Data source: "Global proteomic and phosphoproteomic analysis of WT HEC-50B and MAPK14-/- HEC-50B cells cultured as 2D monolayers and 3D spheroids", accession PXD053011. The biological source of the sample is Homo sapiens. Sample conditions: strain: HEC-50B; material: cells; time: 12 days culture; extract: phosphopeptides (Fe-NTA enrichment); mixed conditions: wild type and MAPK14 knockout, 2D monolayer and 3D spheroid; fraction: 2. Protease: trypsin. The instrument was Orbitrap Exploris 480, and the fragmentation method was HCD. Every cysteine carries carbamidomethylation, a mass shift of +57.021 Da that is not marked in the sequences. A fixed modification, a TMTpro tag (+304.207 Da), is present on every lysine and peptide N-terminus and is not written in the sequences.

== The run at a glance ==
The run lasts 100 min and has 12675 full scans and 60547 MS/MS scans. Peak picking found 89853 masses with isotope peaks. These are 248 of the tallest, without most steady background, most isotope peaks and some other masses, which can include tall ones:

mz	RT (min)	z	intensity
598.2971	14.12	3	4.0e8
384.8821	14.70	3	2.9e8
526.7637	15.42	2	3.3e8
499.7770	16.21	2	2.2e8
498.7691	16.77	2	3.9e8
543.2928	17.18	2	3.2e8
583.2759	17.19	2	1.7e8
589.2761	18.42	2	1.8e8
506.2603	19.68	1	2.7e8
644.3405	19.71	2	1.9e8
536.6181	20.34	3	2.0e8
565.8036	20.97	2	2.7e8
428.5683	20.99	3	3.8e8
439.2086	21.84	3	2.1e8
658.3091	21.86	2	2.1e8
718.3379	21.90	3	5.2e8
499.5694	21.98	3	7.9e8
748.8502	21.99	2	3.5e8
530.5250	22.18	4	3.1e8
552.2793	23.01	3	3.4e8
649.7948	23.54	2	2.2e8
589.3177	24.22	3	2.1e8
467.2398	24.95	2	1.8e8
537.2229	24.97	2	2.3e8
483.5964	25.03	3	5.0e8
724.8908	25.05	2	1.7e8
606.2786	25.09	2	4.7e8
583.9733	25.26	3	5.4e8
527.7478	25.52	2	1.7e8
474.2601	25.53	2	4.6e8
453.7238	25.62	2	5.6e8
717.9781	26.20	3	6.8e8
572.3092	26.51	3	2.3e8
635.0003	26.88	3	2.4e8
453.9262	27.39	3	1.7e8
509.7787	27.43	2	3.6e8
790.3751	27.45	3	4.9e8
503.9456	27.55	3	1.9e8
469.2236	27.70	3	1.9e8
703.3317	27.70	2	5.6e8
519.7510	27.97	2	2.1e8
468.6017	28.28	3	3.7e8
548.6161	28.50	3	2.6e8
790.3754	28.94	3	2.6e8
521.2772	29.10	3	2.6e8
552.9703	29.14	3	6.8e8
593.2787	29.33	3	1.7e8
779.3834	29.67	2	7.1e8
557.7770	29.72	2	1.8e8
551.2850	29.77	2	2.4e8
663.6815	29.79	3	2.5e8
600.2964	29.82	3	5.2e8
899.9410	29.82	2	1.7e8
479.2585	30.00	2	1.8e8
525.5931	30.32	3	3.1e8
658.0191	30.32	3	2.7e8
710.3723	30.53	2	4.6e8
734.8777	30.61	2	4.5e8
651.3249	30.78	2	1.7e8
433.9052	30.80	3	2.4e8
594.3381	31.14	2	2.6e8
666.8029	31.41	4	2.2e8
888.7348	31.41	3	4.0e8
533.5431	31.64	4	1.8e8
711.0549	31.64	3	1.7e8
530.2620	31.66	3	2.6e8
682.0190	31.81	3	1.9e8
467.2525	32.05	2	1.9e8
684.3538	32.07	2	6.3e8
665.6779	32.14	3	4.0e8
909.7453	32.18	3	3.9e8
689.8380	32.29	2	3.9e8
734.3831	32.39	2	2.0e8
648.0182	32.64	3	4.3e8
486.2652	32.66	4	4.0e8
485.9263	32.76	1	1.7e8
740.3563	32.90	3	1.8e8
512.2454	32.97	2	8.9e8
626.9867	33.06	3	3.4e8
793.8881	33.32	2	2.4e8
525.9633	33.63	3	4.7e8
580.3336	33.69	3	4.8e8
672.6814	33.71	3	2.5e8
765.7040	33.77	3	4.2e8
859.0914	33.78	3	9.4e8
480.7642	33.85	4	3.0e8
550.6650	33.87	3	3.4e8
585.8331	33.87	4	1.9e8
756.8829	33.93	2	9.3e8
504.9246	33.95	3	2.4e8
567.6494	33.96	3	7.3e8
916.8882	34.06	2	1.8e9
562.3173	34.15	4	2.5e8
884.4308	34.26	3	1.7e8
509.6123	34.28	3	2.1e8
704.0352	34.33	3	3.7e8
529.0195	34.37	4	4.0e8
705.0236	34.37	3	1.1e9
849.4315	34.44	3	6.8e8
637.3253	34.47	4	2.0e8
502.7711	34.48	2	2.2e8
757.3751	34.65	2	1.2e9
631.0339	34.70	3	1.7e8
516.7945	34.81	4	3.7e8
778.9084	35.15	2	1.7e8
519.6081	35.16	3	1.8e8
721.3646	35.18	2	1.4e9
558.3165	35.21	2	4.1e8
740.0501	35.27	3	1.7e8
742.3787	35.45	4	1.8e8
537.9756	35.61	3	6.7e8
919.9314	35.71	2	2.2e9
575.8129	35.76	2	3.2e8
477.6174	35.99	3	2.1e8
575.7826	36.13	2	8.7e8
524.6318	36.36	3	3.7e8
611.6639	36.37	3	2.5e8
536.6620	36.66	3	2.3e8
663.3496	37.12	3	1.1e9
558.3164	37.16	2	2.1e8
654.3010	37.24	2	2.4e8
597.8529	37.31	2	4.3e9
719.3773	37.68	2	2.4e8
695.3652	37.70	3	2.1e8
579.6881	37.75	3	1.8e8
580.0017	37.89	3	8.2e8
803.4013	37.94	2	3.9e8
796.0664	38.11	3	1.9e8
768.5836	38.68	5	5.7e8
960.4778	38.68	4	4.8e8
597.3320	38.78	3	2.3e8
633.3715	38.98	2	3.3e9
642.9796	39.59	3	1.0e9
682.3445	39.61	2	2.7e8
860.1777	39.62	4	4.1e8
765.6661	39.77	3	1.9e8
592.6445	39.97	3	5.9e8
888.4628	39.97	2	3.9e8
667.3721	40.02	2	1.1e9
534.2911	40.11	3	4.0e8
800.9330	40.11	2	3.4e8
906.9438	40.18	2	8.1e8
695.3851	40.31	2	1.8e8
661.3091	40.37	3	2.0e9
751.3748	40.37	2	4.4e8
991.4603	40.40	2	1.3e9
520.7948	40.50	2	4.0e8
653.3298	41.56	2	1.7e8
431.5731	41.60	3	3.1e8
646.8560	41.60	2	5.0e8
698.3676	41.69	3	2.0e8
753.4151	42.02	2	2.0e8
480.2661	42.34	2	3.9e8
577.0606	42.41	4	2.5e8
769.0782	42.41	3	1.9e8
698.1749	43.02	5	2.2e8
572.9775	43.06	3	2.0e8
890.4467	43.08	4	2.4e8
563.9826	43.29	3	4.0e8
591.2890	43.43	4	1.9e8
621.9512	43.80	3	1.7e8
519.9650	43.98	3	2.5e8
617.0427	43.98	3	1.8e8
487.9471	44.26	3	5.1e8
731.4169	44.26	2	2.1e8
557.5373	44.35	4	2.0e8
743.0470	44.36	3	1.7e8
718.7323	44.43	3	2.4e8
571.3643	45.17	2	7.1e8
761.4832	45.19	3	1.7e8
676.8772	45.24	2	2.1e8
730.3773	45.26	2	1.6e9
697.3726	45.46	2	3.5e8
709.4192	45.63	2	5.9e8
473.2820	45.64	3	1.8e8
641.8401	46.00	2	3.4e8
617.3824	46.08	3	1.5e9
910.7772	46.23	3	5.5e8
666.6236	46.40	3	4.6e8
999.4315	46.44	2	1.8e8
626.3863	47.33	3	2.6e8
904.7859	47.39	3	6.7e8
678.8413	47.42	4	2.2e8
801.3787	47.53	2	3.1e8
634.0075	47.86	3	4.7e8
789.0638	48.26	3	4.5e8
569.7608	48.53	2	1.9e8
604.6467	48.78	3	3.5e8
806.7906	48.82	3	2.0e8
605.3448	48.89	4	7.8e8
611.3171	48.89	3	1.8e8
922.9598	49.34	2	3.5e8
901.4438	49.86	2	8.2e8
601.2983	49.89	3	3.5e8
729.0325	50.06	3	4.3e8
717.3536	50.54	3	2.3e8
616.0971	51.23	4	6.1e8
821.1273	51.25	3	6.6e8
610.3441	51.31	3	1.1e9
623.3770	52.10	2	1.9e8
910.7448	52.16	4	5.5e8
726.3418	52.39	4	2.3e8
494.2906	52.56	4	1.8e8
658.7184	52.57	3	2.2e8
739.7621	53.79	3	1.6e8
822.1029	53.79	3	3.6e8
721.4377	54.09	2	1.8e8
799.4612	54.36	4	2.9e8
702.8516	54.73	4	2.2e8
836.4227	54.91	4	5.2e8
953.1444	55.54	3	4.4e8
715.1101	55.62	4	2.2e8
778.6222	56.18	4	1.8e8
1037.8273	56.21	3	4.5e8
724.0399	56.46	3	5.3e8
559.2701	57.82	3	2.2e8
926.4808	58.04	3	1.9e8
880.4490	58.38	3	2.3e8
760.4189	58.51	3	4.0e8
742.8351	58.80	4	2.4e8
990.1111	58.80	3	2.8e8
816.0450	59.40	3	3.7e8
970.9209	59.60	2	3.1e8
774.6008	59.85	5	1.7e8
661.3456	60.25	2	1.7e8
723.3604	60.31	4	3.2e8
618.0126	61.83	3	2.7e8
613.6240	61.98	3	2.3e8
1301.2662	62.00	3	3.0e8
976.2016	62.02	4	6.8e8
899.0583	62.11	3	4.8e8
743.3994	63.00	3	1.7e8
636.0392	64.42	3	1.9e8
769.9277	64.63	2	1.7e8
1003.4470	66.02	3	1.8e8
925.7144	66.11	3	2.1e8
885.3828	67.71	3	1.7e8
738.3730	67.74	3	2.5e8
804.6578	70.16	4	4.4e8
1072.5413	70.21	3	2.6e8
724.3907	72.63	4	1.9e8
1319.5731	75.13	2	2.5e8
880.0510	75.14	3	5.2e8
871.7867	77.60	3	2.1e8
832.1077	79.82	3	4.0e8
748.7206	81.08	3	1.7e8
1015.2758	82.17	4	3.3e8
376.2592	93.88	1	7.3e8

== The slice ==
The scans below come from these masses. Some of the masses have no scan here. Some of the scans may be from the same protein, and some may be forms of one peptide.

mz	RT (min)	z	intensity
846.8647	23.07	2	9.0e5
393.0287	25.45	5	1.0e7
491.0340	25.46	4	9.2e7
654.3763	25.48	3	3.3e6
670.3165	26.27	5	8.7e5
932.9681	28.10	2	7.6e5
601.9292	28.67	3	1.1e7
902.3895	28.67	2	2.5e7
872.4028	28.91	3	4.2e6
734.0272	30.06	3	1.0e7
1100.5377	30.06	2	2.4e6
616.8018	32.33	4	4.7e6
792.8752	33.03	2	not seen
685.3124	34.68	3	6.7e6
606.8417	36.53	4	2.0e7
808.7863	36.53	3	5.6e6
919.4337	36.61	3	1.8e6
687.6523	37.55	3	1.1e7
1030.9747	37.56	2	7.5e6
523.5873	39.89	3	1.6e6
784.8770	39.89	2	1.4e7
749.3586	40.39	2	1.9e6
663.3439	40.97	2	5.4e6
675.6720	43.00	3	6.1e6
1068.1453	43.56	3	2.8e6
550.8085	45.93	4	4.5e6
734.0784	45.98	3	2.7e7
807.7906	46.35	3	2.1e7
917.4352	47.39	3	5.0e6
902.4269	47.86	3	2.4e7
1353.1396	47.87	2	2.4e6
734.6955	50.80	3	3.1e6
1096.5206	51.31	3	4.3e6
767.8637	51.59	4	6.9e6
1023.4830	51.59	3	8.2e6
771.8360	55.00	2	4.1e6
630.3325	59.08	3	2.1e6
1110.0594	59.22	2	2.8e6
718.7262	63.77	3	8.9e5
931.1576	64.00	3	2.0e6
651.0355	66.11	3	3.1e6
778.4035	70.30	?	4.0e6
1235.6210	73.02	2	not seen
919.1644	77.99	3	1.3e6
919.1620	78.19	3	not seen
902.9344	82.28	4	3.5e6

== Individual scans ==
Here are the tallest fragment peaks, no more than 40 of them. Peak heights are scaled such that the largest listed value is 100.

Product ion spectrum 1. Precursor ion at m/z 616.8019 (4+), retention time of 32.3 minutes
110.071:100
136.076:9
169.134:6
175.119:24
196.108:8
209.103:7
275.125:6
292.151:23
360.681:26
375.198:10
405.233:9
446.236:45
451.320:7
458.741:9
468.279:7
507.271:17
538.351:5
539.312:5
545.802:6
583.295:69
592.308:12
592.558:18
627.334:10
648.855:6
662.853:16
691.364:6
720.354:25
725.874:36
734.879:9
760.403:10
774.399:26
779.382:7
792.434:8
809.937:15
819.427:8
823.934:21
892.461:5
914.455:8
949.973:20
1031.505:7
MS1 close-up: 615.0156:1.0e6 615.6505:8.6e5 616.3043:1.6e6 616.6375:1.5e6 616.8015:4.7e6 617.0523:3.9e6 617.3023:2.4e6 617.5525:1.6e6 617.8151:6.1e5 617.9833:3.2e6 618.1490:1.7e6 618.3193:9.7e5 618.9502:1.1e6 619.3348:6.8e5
Sequence: YAGGRPPSYAGS[Phospho]PVHHAAER, probability 0.99
Protein: SRC kinase signaling inhibitor 1 (SRCIN1, Q9C0H9)
What each peak is: 110.071: imm. H | 583.295: y5 | 446.236: y4 | 725.874: b12-H3PO4^2 | 774.399: b13-H3PO4^2 | 360.681: y6^2 | 720.354: y6 | 175.119: y1 | 292.151: y5^2 | 823.934: b14-H3PO4^2 | 949.973: y19-H3PO4^2 | 592.558: prec-H3PO4^4 iso1 | 662.853: b10^2 | 592.308: prec-H3PO4^4 | 627.334: b9^2 | 375.198: y3 | 405.233: b5^2 | 458.741: y8^2 | 136.076: imm. Y | 819.427: y7 | 914.455: y18-H3PO4^2 | 792.434: b5-NH3 | 468.279: b1 | 779.382: y15-H3PO4^2 | 209.103: internal HA | 545.802: b8^2 | 691.364: b11^2 | 275.125: internal HH | 892.461: b15-H3PO4^2 | 539.312: b2

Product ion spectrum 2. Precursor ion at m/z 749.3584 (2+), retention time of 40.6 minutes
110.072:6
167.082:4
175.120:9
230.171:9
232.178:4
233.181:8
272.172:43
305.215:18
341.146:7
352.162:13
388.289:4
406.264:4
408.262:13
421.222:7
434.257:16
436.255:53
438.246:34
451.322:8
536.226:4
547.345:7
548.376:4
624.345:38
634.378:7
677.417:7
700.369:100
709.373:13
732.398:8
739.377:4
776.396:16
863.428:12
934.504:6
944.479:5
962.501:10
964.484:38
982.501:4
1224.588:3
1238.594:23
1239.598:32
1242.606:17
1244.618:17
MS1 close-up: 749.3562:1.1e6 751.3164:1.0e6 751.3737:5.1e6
Sequence: MPQDSVPS[Phospho]PR, probability 0.99
Protein: ATP-citrate synthase (ACLY, P53396)
What each peak is: 700.369: prec-H3PO4^2 | 436.255: b1 | 272.172: y2 | 964.484: y9-H3PO4 | 624.345: y6-H3PO4 | 438.246: y4-H3PO4 | 305.215: tag ion | 776.396: b4 | 408.262: a1 | 863.428: b5 | 962.501: b6 | 175.120: y1 | 341.146: internal PQD | 934.504: a6 | 944.479: b6-H2O | 536.226: y4 | 739.377: y7-H3PO4

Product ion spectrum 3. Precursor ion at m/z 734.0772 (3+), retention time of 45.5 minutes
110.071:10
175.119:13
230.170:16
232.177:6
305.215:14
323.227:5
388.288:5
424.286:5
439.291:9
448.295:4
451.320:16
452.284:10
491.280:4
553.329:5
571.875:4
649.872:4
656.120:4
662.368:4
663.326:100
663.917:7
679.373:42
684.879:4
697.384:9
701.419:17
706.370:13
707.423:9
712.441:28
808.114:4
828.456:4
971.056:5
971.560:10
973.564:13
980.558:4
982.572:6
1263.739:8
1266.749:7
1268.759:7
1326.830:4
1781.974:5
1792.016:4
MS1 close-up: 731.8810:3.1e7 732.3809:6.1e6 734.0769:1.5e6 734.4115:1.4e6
Sequence: FTGS[Phospho]PPSSATKK, probability 0.99
Protein: TBC1 domain family member 5 (TBC1D5, Q92609)
What each peak is: 679.373: b4-H3PO4 | 712.441: y8^2 | 701.419: prec-H3PO4^3 | 451.320: y1 | 305.215: tag ion | 452.284: b1 | 663.917: y7^2 | 424.286: a1 | 553.329: b2 | 571.875: y5^2 | 1326.830: y7

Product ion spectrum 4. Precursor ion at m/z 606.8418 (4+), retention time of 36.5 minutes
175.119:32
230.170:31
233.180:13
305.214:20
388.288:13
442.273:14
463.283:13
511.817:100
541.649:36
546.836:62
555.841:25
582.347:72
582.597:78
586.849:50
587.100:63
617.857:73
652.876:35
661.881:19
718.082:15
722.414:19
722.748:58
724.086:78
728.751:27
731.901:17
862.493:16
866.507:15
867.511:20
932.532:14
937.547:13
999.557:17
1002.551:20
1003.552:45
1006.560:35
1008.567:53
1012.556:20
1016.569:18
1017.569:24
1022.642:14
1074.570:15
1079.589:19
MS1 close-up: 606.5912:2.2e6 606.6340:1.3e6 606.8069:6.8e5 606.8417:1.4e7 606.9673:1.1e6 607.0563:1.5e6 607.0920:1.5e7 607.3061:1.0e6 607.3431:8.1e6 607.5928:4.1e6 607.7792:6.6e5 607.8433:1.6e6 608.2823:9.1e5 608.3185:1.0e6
Sequence: GTAGKS[Phospho]PDLSSQKR, probability 0.90
Protein: 1-phosphatidylinositol 3-phosphate 5-kinase (PIKFYVE, Q9Y2I7)
What each peak is: 511.817: y6^2 | 582.597: prec-H3PO4^4 iso1 | 617.857: y8^2 | 582.347: prec-H3PO4^4 | 546.836: b6-H3PO4^2 | 652.876: b8-H3PO4^2 | 175.119: y1 | 305.214: tag ion | 463.283: b2

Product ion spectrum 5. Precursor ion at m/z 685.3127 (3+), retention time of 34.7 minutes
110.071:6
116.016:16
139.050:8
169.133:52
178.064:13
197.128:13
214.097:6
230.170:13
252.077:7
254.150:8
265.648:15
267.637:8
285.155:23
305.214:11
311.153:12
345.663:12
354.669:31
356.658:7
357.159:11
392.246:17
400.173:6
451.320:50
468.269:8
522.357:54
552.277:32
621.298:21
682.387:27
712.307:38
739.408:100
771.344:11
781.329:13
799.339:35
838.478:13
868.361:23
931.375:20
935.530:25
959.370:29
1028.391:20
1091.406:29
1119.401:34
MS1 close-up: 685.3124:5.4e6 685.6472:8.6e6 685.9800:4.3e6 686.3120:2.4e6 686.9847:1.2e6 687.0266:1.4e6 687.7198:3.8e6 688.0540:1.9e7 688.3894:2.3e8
Sequence: SCCSCCPVGCAK, probability 0.99
Protein: Metallothionein-2 (MT2A, P02795) (or a close relative)
What each peak is: 739.408: y4 | 522.357: y2 | 169.133: internal PV-CO | 451.320: y1 | 712.307: b3 | 799.339: b4 | 1119.401: b6 | 552.277: b2 | 959.370: b5 | 1091.406: a6 | 682.387: y3 | 935.530: y6 | 931.375: a5 | 392.246: b1 | 197.128: internal PV | 781.329: b4-H2O | 838.478: y5 | 357.159: internal CPV | 305.214: tag ion | 771.344: a4 | 254.150: internal PVG | 468.269: y6^2

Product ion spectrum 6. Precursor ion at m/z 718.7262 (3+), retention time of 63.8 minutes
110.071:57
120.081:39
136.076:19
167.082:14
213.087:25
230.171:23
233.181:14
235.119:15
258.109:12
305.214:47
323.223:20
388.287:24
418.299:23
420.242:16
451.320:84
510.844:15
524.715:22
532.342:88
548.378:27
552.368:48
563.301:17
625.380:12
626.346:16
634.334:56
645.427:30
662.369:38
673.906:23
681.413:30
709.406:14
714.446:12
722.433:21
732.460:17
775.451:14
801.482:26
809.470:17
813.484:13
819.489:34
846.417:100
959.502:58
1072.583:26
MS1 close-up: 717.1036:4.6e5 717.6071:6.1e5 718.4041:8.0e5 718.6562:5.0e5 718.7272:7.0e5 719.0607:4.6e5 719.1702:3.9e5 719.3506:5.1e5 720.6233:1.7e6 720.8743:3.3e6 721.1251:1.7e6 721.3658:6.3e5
Sequence: EEAPDILCLQETK, probability 0.99
Protein: DNA repair nuclease/redox regulator APEX1 (APEX1, P27695)
What each peak is: 846.417: b5 | 451.320: y1 | 959.502: b6 | 634.334: b3 | 552.368: y2 | 305.214: tag ion | 681.413: y3 | 1072.583: b7 | 809.470: y4 | 563.301: b2

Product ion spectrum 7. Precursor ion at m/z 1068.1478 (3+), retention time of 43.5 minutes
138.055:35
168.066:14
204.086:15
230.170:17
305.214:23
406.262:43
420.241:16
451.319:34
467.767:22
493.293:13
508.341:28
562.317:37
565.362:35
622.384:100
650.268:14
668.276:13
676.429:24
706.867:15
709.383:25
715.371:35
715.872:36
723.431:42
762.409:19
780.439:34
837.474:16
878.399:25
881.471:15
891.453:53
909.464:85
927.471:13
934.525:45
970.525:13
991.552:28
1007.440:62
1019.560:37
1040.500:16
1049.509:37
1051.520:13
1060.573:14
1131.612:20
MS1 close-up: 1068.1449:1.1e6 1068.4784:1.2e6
Sequence: TSS[Phospho]FAEPGGGGGGGGGGPGGSAS[Phospho]GPGGTGGGK selected as M+1, probability 0.90
Protein: Glycogen synthase kinase-3 alpha (GSK3A, P49840)
What each peak is: 622.384: y4 | 909.464: b6-H3PO4 | 1007.440: b6 | 934.525: y8 | 406.262: b1 | 723.431: y5 | 562.317: b3-H3PO4 | 715.872: y15-H3PO4^2 iso1 | 715.371: y15-H3PO4^2 | 565.362: y3 | 451.319: y1 | 508.341: y2 | 991.552: y9 | 878.399: b5 | 709.383: b4-H3PO4 | 305.214: tag ion | 467.767: y8^2 | 1131.612: y11-H3PO4 | 837.474: y7 | 1060.573: y10-H3PO4 | 493.293: b2

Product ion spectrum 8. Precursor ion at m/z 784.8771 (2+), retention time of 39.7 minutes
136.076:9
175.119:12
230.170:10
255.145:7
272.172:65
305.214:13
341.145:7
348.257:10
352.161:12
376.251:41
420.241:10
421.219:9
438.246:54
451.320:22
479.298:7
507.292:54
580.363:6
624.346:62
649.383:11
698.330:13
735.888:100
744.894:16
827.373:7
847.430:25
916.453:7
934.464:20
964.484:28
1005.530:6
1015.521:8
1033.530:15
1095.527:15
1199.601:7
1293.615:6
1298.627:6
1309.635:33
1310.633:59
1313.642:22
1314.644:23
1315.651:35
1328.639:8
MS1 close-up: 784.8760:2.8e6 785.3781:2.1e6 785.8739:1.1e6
Relative to scan 2, this peptide measures about 71.04 Da heavier. The peaks in common include that scan's y1 and y2. Moved by the same mass: that scan's b1 to 507.292 (b2 here), b4 to 847.430 (b5 here), b5 to 934.464 (b6 here), b6 to 1033.530 (b7 here).
Sequence: AMPQDSVPS[Phospho]PR, probability 0.99
Protein: ATP-citrate synthase (ACLY, P53396)
What each peak is: 735.888: prec-H3PO4^2 | 272.172: y2 | 624.346: y6-H3PO4 | 507.292: b2 | 438.246: y4-H3PO4 | 376.251: b1 | 964.484: y9-H3PO4 | 847.430: b5 | 934.464: b6 | 1095.527: y10-H3PO4 | 1033.530: b7 | 305.214: tag ion | 175.119: y1 | 348.257: a1 | 1015.521: b7-H2O | 1199.601: b9-H3PO4 | 916.453: b6-H2O | 341.145: internal PQD | 479.298: a2 | 255.145: y2-NH3 | 1005.530: a7

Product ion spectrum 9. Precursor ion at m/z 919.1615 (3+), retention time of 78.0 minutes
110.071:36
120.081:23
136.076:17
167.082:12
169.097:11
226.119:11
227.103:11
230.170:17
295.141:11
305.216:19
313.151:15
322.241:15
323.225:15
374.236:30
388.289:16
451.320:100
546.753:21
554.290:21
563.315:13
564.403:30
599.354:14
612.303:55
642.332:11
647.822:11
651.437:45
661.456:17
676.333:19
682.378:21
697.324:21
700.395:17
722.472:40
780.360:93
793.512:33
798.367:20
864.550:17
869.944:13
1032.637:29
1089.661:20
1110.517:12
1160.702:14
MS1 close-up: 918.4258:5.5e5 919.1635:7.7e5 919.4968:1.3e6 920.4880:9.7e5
Sequence: S[Phospho]PQTPSQLAGMLAGPAAAASIK, probability 0.99
Protein: B-cell CLL/lymphoma 9 protein (BCL9, O00512)
What each peak is: 451.320: y1 | 780.360: b4-H2O | 651.437: y3 | 722.472: y4 | 793.512: y5 | 564.403: y2 | 1032.637: y8 | 554.290: internal PSQLAG | 697.324: b3 | 1089.661: y9 | 798.367: b4 | 305.216: tag ion | 700.395: b4-H3PO4 | 864.550: y6 | 313.151: internal PSQ | 599.354: b3-H3PO4 | 1160.702: y10 | 1110.517: b7 | 295.141: internal PSQ-H2O | 169.097: internal PA | 226.119: internal PQ

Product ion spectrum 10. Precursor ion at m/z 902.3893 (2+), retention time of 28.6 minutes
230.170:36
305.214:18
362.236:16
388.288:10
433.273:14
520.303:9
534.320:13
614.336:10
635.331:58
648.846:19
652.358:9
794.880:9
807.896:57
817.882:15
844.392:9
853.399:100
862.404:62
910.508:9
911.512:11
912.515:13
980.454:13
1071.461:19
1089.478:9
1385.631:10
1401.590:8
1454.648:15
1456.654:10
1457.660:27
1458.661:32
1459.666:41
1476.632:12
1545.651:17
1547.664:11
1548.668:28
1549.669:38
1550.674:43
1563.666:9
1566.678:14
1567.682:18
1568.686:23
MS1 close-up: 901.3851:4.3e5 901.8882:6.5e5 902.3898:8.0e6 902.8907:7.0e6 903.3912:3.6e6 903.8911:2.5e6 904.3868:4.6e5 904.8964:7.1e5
Sequence: GASDKCS[Phospho]CCA, probability 0.99
Protein: Metallothionein-2 (MT2A, P02795)
What each peak is: 853.399: prec-H3PO4^2 | 635.331: b4 | 1071.461: y6-H3PO4 | 648.846: b7-H3PO4^2 | 305.214: tag ion | 362.236: b1 | 433.273: b2 | 534.320: b5^2 | 614.336: b6^2 | 520.303: b3

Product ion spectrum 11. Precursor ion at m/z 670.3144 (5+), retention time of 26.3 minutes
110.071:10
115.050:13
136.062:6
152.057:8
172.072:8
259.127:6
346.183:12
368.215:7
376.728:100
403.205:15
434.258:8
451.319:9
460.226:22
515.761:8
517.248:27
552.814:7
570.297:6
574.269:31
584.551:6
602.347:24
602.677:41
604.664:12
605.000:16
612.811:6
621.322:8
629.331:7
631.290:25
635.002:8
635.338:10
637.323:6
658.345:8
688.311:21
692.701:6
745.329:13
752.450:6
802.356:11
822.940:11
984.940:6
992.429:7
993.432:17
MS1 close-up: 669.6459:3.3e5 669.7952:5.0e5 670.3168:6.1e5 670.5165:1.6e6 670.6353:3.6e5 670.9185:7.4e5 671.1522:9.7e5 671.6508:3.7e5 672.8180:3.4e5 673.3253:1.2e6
Sequence: RAHT[Phospho]PTPGIYM[Oxidation]GRPTHSGGGGGGGGGGGGGGGGR, probability 0.80; or RAHTPT[Phospho]PGIYM[Oxidation]GRPTHSGGGGGGGGGGGGGGGGR, probability 0.10
Positional isomers that this scan does not fully resolve.
Protein: Transformer-2 protein homolog alpha (TRA2A, Q13595)
What each peak is, assuming the first: 376.728: b4-H3PO4^2 | 574.269: y8 | 517.248: y7 | 631.290: y9 | 460.226: y6 | 688.311: y10 | 403.205: y5 | 115.050: internal GG | 745.329: y11 | 346.183: y4 | 802.356: y12 | 110.071: imm. H | 515.761: b6-H2O^2 | 658.345: b9^2 | 172.072: internal GGG | 629.331: internal PTPGIY | 552.814: b8-H3PO4^2 | 259.127: y7^2 | 752.450: b4-H3PO4

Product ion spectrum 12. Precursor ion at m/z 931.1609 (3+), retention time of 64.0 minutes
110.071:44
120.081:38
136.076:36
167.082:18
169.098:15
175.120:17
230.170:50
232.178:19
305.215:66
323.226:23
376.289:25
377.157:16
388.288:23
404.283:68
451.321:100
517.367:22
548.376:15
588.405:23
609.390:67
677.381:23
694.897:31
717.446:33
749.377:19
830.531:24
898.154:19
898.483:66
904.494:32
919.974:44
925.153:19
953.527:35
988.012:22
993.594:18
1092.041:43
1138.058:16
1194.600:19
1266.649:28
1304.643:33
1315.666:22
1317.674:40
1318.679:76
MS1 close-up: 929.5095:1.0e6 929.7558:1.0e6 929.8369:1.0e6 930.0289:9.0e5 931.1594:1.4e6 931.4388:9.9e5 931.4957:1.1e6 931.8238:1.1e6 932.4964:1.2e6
Sequence: VLAELYVSDREGSDATGDGTK, probability 0.99
Protein: Asparagine--tRNA ligase, cytoplasmic (NARS1, O43776)
What each peak is: 451.321: y1 | 404.283: b1 | 609.390: y3 | 305.215: tag ion | 919.974: b14^2 | 1092.041: b18^2 | 136.076: imm. Y | 953.527: y7 | 717.446: b4 | 376.289: a1 | 830.531: b5 | 588.405: b3 | 517.367: b2 | 1194.600: y20^2 | 925.153: prec-H2O^3 | 749.377: y12^2 | 993.594: b6 | 1138.058: y19^2

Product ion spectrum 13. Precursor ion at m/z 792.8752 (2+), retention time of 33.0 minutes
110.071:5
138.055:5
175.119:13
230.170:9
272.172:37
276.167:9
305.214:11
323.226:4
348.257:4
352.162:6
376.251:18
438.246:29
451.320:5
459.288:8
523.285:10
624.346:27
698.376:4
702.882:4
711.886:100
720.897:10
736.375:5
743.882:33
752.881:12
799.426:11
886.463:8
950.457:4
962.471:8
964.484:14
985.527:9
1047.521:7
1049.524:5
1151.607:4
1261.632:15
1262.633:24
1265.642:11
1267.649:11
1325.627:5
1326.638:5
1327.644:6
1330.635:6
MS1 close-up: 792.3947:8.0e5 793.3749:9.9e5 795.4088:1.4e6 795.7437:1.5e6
Against scan 8, this peptide measures about 16.00 Da heavier. The peaks in common include that scan's b1, y1 and y2. Shifted by that mass: scan 8's b2 to 523.285, b6 to 950.457, b7 to 1049.524.
Sequence: AM[Oxidation]PQDSVPS[Phospho]PR, probability 0.99
Protein: ATP-citrate synthase (ACLY, P53396)
What each peak is: 272.172: y2 | 743.882: prec-H3PO4^2 | 438.246: y4-H3PO4 | 624.346: y6-H3PO4 | 376.251: b1 | 964.484: y9-H3PO4 | 175.119: y1 | 799.426: b5-CH4SO | 305.214: tag ion | 523.285: b2 | 985.527: b7-CH4SO | 886.463: b6-CH4SO | 459.288: b2-CH4SO | 1049.524: b7 | 348.257: a1 | 950.457: b6

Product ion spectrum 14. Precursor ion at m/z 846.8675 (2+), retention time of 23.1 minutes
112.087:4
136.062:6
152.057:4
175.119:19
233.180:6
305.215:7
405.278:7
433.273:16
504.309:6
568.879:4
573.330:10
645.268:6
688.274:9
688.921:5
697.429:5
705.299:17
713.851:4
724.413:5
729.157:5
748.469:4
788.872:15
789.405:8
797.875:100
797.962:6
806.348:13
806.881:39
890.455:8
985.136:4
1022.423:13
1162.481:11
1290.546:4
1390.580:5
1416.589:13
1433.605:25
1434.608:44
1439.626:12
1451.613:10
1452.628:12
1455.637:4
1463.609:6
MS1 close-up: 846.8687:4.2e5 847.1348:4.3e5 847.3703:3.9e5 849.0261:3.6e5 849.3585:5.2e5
Sequence: QAS[Phospho]SETPGCTDR, probability 0.98
Protein: TBC1 domain family member 5 (TBC1D5, Q92609)
What each peak is: 797.875: prec-H3PO4^2 | 175.119: y1 | 705.299: y6 | 433.273: b1 | 1022.423: y9 | 806.348: y7 | 1162.481: y11-H3PO4 | 573.330: b3-H3PO4 | 688.274: y6-NH3 | 789.405: b5-H3PO4 | 890.455: b6-H3PO4 | 405.278: a1 | 305.215: tag ion | 504.309: b2 | 112.087: imm. R-NH3

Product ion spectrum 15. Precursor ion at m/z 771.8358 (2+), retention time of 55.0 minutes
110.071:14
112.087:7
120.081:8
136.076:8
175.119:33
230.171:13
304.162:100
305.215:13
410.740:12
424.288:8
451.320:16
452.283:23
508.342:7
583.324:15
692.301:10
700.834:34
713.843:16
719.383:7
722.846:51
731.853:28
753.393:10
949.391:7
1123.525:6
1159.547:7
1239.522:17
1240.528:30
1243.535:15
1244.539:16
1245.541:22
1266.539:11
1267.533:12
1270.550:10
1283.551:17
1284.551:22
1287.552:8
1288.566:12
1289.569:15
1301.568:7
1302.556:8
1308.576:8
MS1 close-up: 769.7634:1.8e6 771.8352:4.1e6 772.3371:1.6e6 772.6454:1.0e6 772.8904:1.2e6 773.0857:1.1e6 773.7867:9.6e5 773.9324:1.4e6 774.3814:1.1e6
Sequence: FMTS[Phospho]ICDER, probability 0.80; or FMT[Phospho]SICDER, probability 0.20
Positional isomers that this scan does not fully resolve.
Protein: ATP-citrate synthase (ACLY, P53396)
What each peak is, assuming the first: 304.162: y2 | 722.846: prec-H3PO4^2 | 175.119: y1 | 452.283: b1 | 1239.522: b7 | 583.324: b2 | 305.215: tag ion | 753.393: b4-H3PO4 | 692.301: y5 | 120.081: imm. F | 424.288: a1 | 112.087: imm. R-NH3

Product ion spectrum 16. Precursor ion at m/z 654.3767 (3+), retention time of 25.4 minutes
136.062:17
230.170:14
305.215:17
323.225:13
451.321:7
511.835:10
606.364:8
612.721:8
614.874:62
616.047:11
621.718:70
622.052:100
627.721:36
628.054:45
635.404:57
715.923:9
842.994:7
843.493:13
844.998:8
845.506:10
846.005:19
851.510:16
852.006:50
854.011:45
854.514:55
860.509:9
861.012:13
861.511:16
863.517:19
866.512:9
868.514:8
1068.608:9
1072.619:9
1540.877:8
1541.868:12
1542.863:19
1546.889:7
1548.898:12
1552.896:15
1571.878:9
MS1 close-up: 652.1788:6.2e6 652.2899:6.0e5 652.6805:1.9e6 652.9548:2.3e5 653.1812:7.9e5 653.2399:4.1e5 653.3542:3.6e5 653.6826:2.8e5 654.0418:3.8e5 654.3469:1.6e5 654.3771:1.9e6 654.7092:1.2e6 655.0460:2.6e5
Sequence: KREHS[Phospho]PSK, probability 0.90
Protein: Pre-mRNA-splicing factor 38B (PRPF38B, Q5VTL8)
What each peak is: 622.052: prec-H3PO4^3 iso1 | 621.718: prec-H3PO4^3 | 614.874: b5-H3PO4^2 | 635.404: y3 | 305.215: tag ion | 511.835: b3^2 | 451.321: y1

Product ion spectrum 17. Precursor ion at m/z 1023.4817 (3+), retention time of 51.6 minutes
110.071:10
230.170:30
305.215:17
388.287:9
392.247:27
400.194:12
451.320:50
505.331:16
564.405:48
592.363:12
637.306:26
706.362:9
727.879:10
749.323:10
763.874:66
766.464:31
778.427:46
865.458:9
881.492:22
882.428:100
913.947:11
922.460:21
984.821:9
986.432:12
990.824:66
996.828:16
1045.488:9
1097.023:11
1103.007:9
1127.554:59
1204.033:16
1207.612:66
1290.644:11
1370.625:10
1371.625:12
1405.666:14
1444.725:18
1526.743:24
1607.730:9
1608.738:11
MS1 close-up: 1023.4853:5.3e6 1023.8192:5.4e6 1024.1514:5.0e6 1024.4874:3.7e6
Sequence: SISADSFDQRDPGT[Phospho]PNDDSDIK, probability 0.99
Protein: B-cell CLL/lymphoma 9 protein (BCL9, O00512)
What each peak is: 882.428: b14-H3PO4^2 | 1207.612: y8 | 763.874: b11^2 | 990.824: prec-H3PO4^3 | 1127.554: b8 | 451.320: y1 | 564.405: y2 | 778.427: b5 | 766.464: y4 | 392.247: b1 | 1526.743: b11 | 881.492: y5 | 922.460: y14-H3PO4^2 | 1444.725: y11-H3PO4 | 305.215: tag ion | 1204.033: b20-H3PO4^2 | 505.331: b2 | 400.194: internal DQR | 1371.625: y9-H2O iso1 | 592.363: b3 | 1290.644: y9-H3PO4 | 1097.023: y17-H3PO4^2 | 1370.625: y9-H2O | 706.362: b10^2 | 1045.488: b17-H3PO4^2 | 865.458: b6 | 1103.007: b18-H3PO4^2

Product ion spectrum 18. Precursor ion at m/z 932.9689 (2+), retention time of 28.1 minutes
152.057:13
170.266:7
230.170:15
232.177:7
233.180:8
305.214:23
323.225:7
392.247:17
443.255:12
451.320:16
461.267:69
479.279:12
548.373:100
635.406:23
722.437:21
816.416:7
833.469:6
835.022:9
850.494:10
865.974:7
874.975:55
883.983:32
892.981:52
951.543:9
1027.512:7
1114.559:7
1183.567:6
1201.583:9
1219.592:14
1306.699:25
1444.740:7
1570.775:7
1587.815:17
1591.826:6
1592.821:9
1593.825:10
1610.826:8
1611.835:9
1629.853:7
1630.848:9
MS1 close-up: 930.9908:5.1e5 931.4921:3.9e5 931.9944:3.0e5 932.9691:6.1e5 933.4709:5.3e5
Sequence: SS[Phospho]PSGNTQSSPK, probability 0.75; or SSPS[Phospho]GNTQSSPK, probability 0.25
Positional isomers that this scan does not fully resolve.
Protein: B-cell CLL/lymphoma 9 protein (BCL9, O00512)
What each peak is, assuming the first: 548.373: y2 | 461.267: b2-H3PO4 | 883.983: prec-H3PO4^2 | 1306.699: y10 | 635.406: y3 | 305.214: tag ion | 722.437: y4 | 392.247: b1 | 451.320: y1 | 1219.592: b10-H3PO4 | 850.494: y5 | 951.543: y6 | 816.416: b6-H3PO4 | 833.469: y5-NH3

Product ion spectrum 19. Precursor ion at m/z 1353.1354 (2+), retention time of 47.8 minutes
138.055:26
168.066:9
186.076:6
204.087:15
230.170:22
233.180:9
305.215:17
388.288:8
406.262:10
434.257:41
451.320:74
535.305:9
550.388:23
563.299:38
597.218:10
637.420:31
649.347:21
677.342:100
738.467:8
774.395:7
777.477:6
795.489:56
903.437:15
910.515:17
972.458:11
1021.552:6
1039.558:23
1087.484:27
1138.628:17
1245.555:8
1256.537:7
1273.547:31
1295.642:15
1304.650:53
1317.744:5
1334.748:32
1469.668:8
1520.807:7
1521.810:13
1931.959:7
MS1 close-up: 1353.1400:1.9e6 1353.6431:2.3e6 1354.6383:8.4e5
Sequence: EENPES[Phospho]DGEPVVEDGTSVK, probability 0.99
Protein: Golgin subfamily A member 4 (GOLGA4, Q13439)
What each peak is: 677.342: b3 | 451.320: y1 | 795.489: y5 | 434.257: b1 | 563.299: b2 | 1334.748: y10 | 1273.547: b9-H3PO4 | 637.420: y3 | 1087.484: b7-H3PO4 | 1039.558: y7 | 550.388: y2 | 649.347: a3 | 305.215: tag ion | 910.515: y6 | 1138.628: y8 | 903.437: b5 | 972.458: b6-H3PO4 | 406.262: a1 | 535.305: a2 | 1469.668: b11-H3PO4 | 738.467: y4 | 774.395: b4 | 1520.807: y12 | 1021.552: y7-H2O | 777.477: y5-H2O

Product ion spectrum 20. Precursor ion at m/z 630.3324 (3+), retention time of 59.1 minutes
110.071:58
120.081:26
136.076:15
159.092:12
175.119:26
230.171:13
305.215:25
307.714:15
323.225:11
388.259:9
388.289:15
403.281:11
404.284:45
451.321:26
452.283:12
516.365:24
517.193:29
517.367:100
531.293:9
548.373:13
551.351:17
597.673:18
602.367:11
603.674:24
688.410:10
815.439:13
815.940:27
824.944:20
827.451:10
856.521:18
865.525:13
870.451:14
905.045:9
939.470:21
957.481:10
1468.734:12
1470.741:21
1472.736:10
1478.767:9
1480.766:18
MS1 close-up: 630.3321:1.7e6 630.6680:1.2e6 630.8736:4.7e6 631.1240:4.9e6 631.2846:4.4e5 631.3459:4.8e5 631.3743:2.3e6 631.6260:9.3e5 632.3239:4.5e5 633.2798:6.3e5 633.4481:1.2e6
Sequence: KDS[Phospho]FFSNISR, probability 0.75; or KDSFFS[Phospho]NISR, probability 0.10; or another sequence or form, probability 0.15
Positional isomers that this scan does not fully resolve.
Protein: TBC1 domain family member 5 (TBC1D5, Q92609)
What each peak is, assuming the first: 120.081: imm. F | 175.119: y1 | 305.215: tag ion | 939.470: y8-H3PO4 | 597.673: prec-H3PO4^3 | 870.451: y7

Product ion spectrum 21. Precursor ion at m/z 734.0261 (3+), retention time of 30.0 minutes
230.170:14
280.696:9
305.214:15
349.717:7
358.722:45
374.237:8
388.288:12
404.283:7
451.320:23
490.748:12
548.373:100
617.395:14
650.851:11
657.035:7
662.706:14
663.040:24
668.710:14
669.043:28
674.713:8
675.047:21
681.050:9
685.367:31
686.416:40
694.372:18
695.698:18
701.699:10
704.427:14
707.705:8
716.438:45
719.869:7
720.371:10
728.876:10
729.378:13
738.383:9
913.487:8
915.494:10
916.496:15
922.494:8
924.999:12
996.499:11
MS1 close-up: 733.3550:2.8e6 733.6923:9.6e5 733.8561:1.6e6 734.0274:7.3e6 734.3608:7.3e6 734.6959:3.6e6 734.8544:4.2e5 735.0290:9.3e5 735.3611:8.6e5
Sequence: VRSS[Phospho]PSGNTQSS[Phospho]PK, probability 0.85; or VRS[Phospho]SPSGNTQSS[Phospho]PK, probability 0.10
Positional isomers that this scan does not fully resolve.
Protein: B-cell CLL/lymphoma 9 protein (BCL9, O00512)
What each peak is, assuming the first: 548.373: y2 | 358.722: b4-H3PO4^2 | 716.438: b4-H3PO4 | 451.320: y1 | 694.372: b11-H3PO4^2 | 305.214: tag ion | 704.427: y4-H3PO4 | 617.395: y3-H3PO4 | 490.748: b6-H2O^2 | 650.851: b10-H3PO4^2 | 280.696: b2^2 | 404.283: b1

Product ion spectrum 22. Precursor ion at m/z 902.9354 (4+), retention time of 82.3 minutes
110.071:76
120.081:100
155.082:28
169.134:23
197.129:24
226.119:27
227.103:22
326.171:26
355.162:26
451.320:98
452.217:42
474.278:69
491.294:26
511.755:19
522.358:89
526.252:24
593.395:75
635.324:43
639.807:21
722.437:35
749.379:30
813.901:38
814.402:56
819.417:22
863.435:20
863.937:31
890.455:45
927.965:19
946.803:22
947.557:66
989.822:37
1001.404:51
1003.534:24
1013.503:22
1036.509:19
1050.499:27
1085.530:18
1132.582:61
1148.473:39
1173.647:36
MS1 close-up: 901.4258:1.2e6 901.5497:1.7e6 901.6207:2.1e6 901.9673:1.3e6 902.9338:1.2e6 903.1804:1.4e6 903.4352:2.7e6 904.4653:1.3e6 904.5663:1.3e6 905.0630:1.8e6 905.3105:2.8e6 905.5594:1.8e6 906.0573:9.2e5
Sequence: WNS[Phospho]NDFIDAFASPVEAEGTPEPGAEAAK, probability 0.90
Protein: Membrane-associated phosphatidylinositol transfer protein 1 (PITPNM1, O00562)
What each peak is: 120.081: imm. F | 451.320: y1 | 522.358: y2 | 593.395: y3 | 474.278: y7^2 | 947.557: y7 | 1001.404: b5 | 452.217: internal PEPGA | 1148.473: b6 | 1173.647: y9 | 722.437: y4 | 155.082: internal PG | 1050.499: b6-H3PO4 | 226.119: internal PGA | 326.171: internal PVE | 355.162: internal EPGA | 491.294: b1 | 197.129: internal PV | 526.252: internal PVEAE | 169.134: internal PV-CO | 227.103: internal PE

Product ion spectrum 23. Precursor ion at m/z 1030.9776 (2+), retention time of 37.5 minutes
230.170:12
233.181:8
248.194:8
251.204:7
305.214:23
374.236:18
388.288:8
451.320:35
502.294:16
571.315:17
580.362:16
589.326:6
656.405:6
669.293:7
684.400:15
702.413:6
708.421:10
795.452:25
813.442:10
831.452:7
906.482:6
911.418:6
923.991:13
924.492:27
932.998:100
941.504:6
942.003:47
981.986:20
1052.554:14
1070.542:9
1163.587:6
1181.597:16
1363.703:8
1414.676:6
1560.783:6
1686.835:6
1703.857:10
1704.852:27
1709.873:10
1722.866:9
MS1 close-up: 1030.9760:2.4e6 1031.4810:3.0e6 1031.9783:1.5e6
Sequence: S[Phospho]QS[Phospho]IEQESQEK, probability 0.99
Protein: Pre-mRNA-splicing factor 38B (PRPF38B, Q5VTL8)
What each peak is: 451.320: y1 | 924.492: y5 | 795.452: y4 | 305.214: tag ion | 981.986: prec-H3PO4^2 | 1181.597: y7 | 580.362: y2 | 502.294: b2-H3PO4 | 1052.554: y6 | 708.421: y3 | 1363.703: y9-H3PO4 | 669.293: b3-H3PO4 | 1163.587: y7-H2O | 911.418: b5-H3PO4 | 906.482: y5-H2O

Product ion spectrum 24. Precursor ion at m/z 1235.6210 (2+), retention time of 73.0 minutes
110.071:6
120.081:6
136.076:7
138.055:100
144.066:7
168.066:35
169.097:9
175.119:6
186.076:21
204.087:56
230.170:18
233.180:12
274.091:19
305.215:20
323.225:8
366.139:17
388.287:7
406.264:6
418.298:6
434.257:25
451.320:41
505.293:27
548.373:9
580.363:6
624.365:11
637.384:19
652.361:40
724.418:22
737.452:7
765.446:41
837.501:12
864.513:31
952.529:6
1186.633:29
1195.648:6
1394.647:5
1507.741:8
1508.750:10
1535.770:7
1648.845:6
Sequence: EAFLVLS[Phospho]DEEDISGEK selected as M+1, probability 0.99
Protein: Activating transcription factor 7-interacting protein 1 (ATF7IP, Q6VMQ6)
What each peak is: 765.446: b4 | 451.320: y1 | 652.361: b3 | 864.513: b5 | 505.293: b2 | 434.257: b1 | 724.418: y4 | 305.215: tag ion | 637.384: y3 | 837.501: y5 | 624.365: a3 | 1508.750: y11-H3PO4 iso1 | 1507.741: y11-H3PO4 | 737.452: a4 | 580.363: y2 | 952.529: y6 | 120.081: imm. F | 406.264: a1 | 1394.647: y10-H3PO4

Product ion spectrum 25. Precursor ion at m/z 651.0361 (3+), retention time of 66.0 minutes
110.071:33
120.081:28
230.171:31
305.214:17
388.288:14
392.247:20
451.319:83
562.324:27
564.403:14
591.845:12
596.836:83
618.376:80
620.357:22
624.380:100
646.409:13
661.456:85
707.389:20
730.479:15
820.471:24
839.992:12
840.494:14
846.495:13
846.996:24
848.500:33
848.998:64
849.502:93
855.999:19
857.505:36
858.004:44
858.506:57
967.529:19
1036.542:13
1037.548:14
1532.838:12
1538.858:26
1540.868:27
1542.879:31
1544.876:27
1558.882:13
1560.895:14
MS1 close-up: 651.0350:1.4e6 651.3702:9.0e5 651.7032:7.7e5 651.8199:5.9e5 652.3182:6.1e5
Sequence: SVESLFRS[Phospho]PIK, probability 0.99
Protein: Golgin subfamily A member 4 (GOLGA4, Q13439)
What each peak is: 661.456: y3 | 596.836: b8-H3PO4^2 | 451.319: y1 | 618.376: prec-H3PO4^3 | 120.081: imm. F | 562.324: b7^2 | 820.471: b5 | 620.357: b3 | 707.389: b4 | 392.247: b1 | 305.214: tag ion | 730.479: y4-H3PO4 | 564.403: y2

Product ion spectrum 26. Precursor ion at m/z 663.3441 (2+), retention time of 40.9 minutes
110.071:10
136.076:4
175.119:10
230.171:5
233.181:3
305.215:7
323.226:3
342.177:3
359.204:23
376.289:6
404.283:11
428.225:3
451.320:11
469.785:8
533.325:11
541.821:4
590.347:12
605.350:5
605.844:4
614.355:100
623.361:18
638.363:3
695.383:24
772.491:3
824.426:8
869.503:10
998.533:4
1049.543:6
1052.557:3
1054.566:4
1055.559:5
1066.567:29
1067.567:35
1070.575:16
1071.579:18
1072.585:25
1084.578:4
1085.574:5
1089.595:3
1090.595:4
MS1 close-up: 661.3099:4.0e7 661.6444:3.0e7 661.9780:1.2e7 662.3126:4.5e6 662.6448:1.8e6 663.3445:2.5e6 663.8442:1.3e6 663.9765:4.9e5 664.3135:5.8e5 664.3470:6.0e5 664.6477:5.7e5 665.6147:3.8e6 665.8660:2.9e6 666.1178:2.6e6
Sequence: VEGPLS[Phospho]PSR, probability 0.99
Protein: B-cell CLL/lymphoma 9 protein (BCL9, O00512)
What each peak is: 614.355: prec-H3PO4^2 | 695.383: y7-H3PO4 | 359.204: y3 | 590.347: b3 | 533.325: b2 | 404.283: b1 | 175.119: y1 | 869.503: b6-H3PO4 | 824.426: y8-H3PO4 | 305.215: tag ion | 376.289: a1 | 342.177: y3-NH3 | 638.363: y6-H3PO4 | 428.225: y4-H3PO4

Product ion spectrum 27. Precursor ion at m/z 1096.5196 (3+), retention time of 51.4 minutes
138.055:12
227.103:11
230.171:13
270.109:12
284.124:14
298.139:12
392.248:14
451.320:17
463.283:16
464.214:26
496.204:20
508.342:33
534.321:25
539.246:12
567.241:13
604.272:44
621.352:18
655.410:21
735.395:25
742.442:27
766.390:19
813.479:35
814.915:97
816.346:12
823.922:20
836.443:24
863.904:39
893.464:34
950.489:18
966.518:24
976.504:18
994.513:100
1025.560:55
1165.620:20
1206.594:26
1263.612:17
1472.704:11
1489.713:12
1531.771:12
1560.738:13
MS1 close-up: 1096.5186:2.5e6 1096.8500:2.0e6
Sequence: SAASNTGTPDGPEAPPGPDAS[Phospho]PDASFGK selected as M+1, probability 0.99
Protein: Membrane-associated phosphatidylinositol transfer protein 1 (PITPNM1, O00562)
What each peak is: 994.513: b8 | 814.915: y14-H3PO4^2 | 1025.560: y7 | 863.904: y14^2 | 813.479: y5 | 893.464: b7 | 508.342: y2 | 742.442: y4 | 1206.594: b10 | 464.214: internal PPGPD | 735.395: b5 | 534.321: b3 | 966.518: a8 | 836.443: b6 | 655.410: y3 | 1165.620: y9-H3PO4 | 496.204: internal PDGPE | 766.390: y13-H3PO4^2 | 621.352: b4 | 976.504: b8-H2O | 1263.612: b11 | 451.320: y1 | 463.283: b2 | 392.248: b1 | 284.124: internal GPE | 567.241: internal PDGPEA | 1560.738: b14 | 1531.771: y13-H3PO4 | 298.139: internal PEA | 1489.713: b13 | 270.109: internal PDG | 227.103: internal PE

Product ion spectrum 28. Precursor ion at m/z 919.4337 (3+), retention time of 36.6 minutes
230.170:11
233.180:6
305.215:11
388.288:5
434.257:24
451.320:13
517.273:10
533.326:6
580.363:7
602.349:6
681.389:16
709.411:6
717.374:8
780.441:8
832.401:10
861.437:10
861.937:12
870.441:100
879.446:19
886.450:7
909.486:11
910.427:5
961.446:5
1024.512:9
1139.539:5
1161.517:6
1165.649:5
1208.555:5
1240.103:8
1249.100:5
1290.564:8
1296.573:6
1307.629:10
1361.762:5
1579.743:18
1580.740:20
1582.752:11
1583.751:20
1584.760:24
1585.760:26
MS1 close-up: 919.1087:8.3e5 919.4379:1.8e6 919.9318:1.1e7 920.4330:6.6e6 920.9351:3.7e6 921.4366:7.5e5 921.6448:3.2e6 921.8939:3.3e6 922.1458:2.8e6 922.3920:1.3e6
Sequence: EMSGSNETSS[Phospho]PVSEKPSASR selected as M+1, probability 0.55; or EMSGSNETS[Phospho]SPVSEKPSASR selected as M+1, probability 0.10; or EMSGSNET[Phospho]SSPVSEKPSASR selected as M+1, probability 0.10; or another sequence or form, probability 0.25
Positional isomers that this scan does not fully resolve.
Protein: SRC kinase signaling inhibitor 1 (SRCIN1, Q9C0H9), if the peptide is right
What each peak is, assuming the first: 434.257: b1 | 681.389: y10^2 | 305.215: tag ion | 517.273: y5 | 886.450: prec-H3PO4^3 | 1296.573: b10-H3PO4 | 910.427: b6 | 1165.649: y8 | 1361.762: y10

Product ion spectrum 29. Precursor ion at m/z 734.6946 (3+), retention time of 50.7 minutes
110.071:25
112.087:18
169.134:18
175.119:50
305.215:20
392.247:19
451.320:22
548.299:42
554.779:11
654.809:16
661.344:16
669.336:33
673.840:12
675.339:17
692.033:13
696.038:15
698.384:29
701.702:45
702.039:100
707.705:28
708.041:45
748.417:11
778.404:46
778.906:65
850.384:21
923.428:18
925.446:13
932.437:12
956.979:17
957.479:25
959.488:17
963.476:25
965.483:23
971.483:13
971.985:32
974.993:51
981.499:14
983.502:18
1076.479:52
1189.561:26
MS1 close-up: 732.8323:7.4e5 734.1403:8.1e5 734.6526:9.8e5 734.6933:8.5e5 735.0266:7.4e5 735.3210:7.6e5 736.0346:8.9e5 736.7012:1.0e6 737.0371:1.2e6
Sequence: SSS[Phospho]PIRLPEMSGGQTNR selected as M+1, probability 0.85; or SS[Phospho]SPIRLPEMSGGQTNR selected as M+1, probability 0.05
Positional isomers that this scan does not fully resolve.
Protein: 1-phosphatidylinositol 3-phosphate 5-kinase (PIKFYVE, Q9Y2I7)
What each peak is, assuming the first: 702.039: prec-H3PO4^3 iso1 | 778.906: y14^2 iso1 | 1076.479: y10 | 175.119: y1 | 778.404: y14^2 | 701.702: prec-H3PO4^3 | 548.299: b3-H3PO4 | 1189.561: y11 | 850.384: y8 | 305.215: tag ion | 392.247: b1 | 112.087: imm. R-NH3

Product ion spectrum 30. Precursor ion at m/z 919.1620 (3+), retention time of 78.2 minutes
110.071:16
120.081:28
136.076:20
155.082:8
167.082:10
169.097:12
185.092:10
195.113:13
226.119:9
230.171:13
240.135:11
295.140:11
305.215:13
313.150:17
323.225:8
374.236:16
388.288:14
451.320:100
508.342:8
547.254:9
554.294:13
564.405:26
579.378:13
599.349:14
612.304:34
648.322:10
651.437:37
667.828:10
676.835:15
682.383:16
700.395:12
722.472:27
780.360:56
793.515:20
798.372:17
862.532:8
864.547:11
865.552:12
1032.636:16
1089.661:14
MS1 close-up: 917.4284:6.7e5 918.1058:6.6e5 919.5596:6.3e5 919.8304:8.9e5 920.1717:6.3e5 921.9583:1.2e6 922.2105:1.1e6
The same precursor as scan 9 and at about the same time. Shared peaks include scan 9's y1, y2, y3, y4, y5, y6, y8 and y9.
Sequence: S[Phospho]PQTPSQLAGMLAGPAAAASIK, probability 0.90
Protein: B-cell CLL/lymphoma 9 protein (BCL9, O00512)
What each peak is: 451.320: y1 | 780.360: b4-H2O | 651.437: y3 | 722.472: y4 | 564.405: y2 | 793.515: y5 | 798.372: b4 | 313.150: internal PSQ | 1032.636: y8 | 1089.661: y9 | 599.349: b3-H3PO4 | 305.215: tag ion | 554.294: internal PSQLAG | 865.552: y6 iso1 | 169.097: internal PA | 700.395: b4-H3PO4 | 295.140: internal PSQ-H2O | 240.135: internal PAA | 864.547: y6 | 167.082: internal PS-H2O | 185.092: internal PS | 226.119: internal PQ | 155.082: internal GP

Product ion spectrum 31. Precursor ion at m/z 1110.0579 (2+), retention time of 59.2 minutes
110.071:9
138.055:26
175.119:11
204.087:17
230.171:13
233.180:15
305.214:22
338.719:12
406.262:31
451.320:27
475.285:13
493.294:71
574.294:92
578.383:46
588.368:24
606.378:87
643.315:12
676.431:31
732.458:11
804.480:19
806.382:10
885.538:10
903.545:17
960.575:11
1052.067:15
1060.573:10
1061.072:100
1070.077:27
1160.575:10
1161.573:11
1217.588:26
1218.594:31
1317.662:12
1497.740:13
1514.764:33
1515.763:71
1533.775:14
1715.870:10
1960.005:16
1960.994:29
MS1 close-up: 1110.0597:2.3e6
Sequence: TSLPTVGPSGLYS[Phospho]PSTNR selected as M+1, probability 0.98
Protein: Activating transcription factor 7-interacting protein 1 (ATF7IP, Q6VMQ6)
What each peak is: 1061.072: prec-H3PO4^2 iso1 | 574.294: y5 | 606.378: b3 | 1515.763: y15-H3PO4 iso1 | 493.294: b2 | 578.383: a3 | 1514.764: y15-H3PO4 | 1218.594: y12-H3PO4 iso1 | 406.262: b1 | 1217.588: y12-H3PO4 | 588.368: b3-H2O | 305.214: tag ion | 804.480: b5 | 903.545: b6 | 475.285: b2-H2O | 643.315: y6-H3PO4 | 175.119: y1 | 1161.573: y11-H3PO4 iso1 | 960.575: b7 | 1060.573: prec-H3PO4^2 | 885.538: b6-H2O | 1160.575: y11-H3PO4 | 806.382: y7-H3PO4

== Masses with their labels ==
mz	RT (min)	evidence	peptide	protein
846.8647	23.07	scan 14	QAS[Phospho]SETPGCTDR	TBC1D5
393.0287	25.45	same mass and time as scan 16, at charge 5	KREHS[Phospho]PSK	PRPF38B
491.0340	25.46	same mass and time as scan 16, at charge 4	KREHS[Phospho]PSK	PRPF38B
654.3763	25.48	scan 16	KREHS[Phospho]PSK	PRPF38B
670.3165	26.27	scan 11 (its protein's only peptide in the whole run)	RAHT[Phospho]PTPGIYM[Oxidation]GRPTHSGGGGGGGGGGGGGGGGR (site uncertain)	TRA2A (rests on one peptide)
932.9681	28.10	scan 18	SS[Phospho]PSGNTQSSPK (site uncertain)	BCL9
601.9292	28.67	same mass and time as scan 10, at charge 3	GASDKCS[Phospho]CCA	MT2A
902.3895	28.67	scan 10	GASDKCS[Phospho]CCA	MT2A
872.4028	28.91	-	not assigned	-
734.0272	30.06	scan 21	VRSS[Phospho]PSGNTQSS[Phospho]PK (site uncertain)	BCL9
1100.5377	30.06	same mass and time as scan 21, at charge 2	VRSS[Phospho]PSGNTQSS[Phospho]PK (site uncertain)	BCL9
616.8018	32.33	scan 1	YAGGRPPSYAGS[Phospho]PVHHAAER	SRCIN1
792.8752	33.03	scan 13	AM[Oxidation]PQDSVPS[Phospho]PR	ACLY
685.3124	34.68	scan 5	SCCSCCPVGCAK	MT2A (or a close relative)
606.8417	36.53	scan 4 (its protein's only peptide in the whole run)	GTAGKS[Phospho]PDLSSQKR	PIKFYVE (rests on one peptide)
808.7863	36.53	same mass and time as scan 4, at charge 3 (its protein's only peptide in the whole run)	GTAGKS[Phospho]PDLSSQKR	PIKFYVE (rests on one peptide)
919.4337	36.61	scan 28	EMSGSNETSS[Phospho]PVSEKPSASR selected as M+1 (uncertain)	SRCIN1, if the peptide is right
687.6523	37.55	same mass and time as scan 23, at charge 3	S[Phospho]QS[Phospho]IEQESQEK	PRPF38B
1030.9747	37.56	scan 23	S[Phospho]QS[Phospho]IEQESQEK	PRPF38B
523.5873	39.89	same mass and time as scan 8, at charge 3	AMPQDSVPS[Phospho]PR	ACLY
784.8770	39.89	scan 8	AMPQDSVPS[Phospho]PR	ACLY
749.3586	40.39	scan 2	MPQDSVPS[Phospho]PR	ACLY
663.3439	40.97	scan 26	VEGPLS[Phospho]PSR	BCL9
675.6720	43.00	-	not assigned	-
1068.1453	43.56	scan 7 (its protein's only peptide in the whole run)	TSS[Phospho]FAEPGGGGGGGGGGPGGSAS[Phospho]GPGGTGGGK selected as M+1	GSK3A (rests on one peptide)
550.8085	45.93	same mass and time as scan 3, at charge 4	FTGS[Phospho]PPSSATKK	TBC1D5
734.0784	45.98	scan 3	FTGS[Phospho]PPSSATKK	TBC1D5
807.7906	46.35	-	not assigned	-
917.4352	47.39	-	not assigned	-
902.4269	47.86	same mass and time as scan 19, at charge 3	EENPES[Phospho]DGEPVVEDGTSVK	GOLGA4
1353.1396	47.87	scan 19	EENPES[Phospho]DGEPVVEDGTSVK	GOLGA4
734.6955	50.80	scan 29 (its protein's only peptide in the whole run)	SSS[Phospho]PIRLPEMSGGQTNR selected as M+1 (site uncertain)	PIKFYVE (rests on one peptide)
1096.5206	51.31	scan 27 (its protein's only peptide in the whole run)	SAASNTGTPDGPEAPPGPDAS[Phospho]PDASFGK selected as M+1	PITPNM1 (rests on one peptide)
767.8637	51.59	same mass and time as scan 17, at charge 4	SISADSFDQRDPGT[Phospho]PNDDSDIK	BCL9
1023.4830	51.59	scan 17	SISADSFDQRDPGT[Phospho]PNDDSDIK	BCL9
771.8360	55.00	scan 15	FMTS[Phospho]ICDER (site uncertain)	ACLY
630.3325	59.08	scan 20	KDS[Phospho]FFSNISR (site uncertain)	TBC1D5
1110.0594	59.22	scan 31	TSLPTVGPSGLYS[Phospho]PSTNR selected as M+1	ATF7IP
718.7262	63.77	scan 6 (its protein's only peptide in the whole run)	EEAPDILCLQETK	APEX1 (rests on one peptide)
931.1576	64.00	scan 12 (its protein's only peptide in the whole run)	VLAELYVSDREGSDATGDGTK	NARS1 (rests on one peptide)
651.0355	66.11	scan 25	SVESLFRS[Phospho]PIK	GOLGA4
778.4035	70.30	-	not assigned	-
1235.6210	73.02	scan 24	EAFLVLS[Phospho]DEEDISGEK selected as M+1	ATF7IP
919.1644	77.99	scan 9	S[Phospho]PQTPSQLAGMLAGPAAAASIK	BCL9
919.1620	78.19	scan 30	S[Phospho]PQTPSQLAGMLAGPAAAASIK	BCL9
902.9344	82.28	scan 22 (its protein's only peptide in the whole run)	WNS[Phospho]NDFIDAFASPVEAEGTPEPGAEAAK	PITPNM1 (rests on one peptide)

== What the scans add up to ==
- Scans 2, 8, 13 and 15: 3 peptides of ATP-citrate synthase (ACLY, P53396). These scans cover residues 473-483 and 840-848 of its 1101 residues.
- Scans 3, 14 and 20: 3 peptides of TBC1 domain family member 5 (TBC1D5, Q92609). These scans cover residues 551-571 and 698-709 of its 795 residues.
- Scans 4 and 29: 2 peptides of 1-phosphatidylinositol 3-phosphate 5-kinase (PIKFYVE, Q9Y2I7). These scans cover residues 1712-1728 and 1749-1762 of its 2098 residues.
- Scans 5 and 10: 2 peptides of Metallothionein-2 (MT2A, P02795). These scans cover residues 32-43 and 52-61 of its 61 residues. 1 of the peptides could also come from a close relative.
- Scans 9, 17, 18, 21, 26 and 30: 5 peptides of B-cell CLL/lymphoma 9 protein (BCL9, O00512). These scans cover residues 8-21, 102-123, 682-690 and 885-906 of its 1426 residues.
- Scans 16 and 23: 2 peptides of Pre-mRNA-splicing factor 38B (PRPF38B, Q5VTL8). These scans cover residues 487-494 and 527-537 of its 546 residues.
- Scans 19 and 25: 2 peptides of Golgin subfamily A member 4 (GOLGA4, Q13439). These scans cover residues 71-81 and 261-279 of its 2230 residues.
- Scans 22 and 27: 2 peptides of Membrane-associated phosphatidylinositol transfer protein 1 (PITPNM1, O00562). These scans cover residues 280-307 and 371-398 of its 1244 residues.
- Scans 24 and 31: 2 peptides of Activating transcription factor 7-interacting protein 1 (ATF7IP, Q6VMQ6). These scans cover residues 490-505 and 887-904 of its 1270 residues.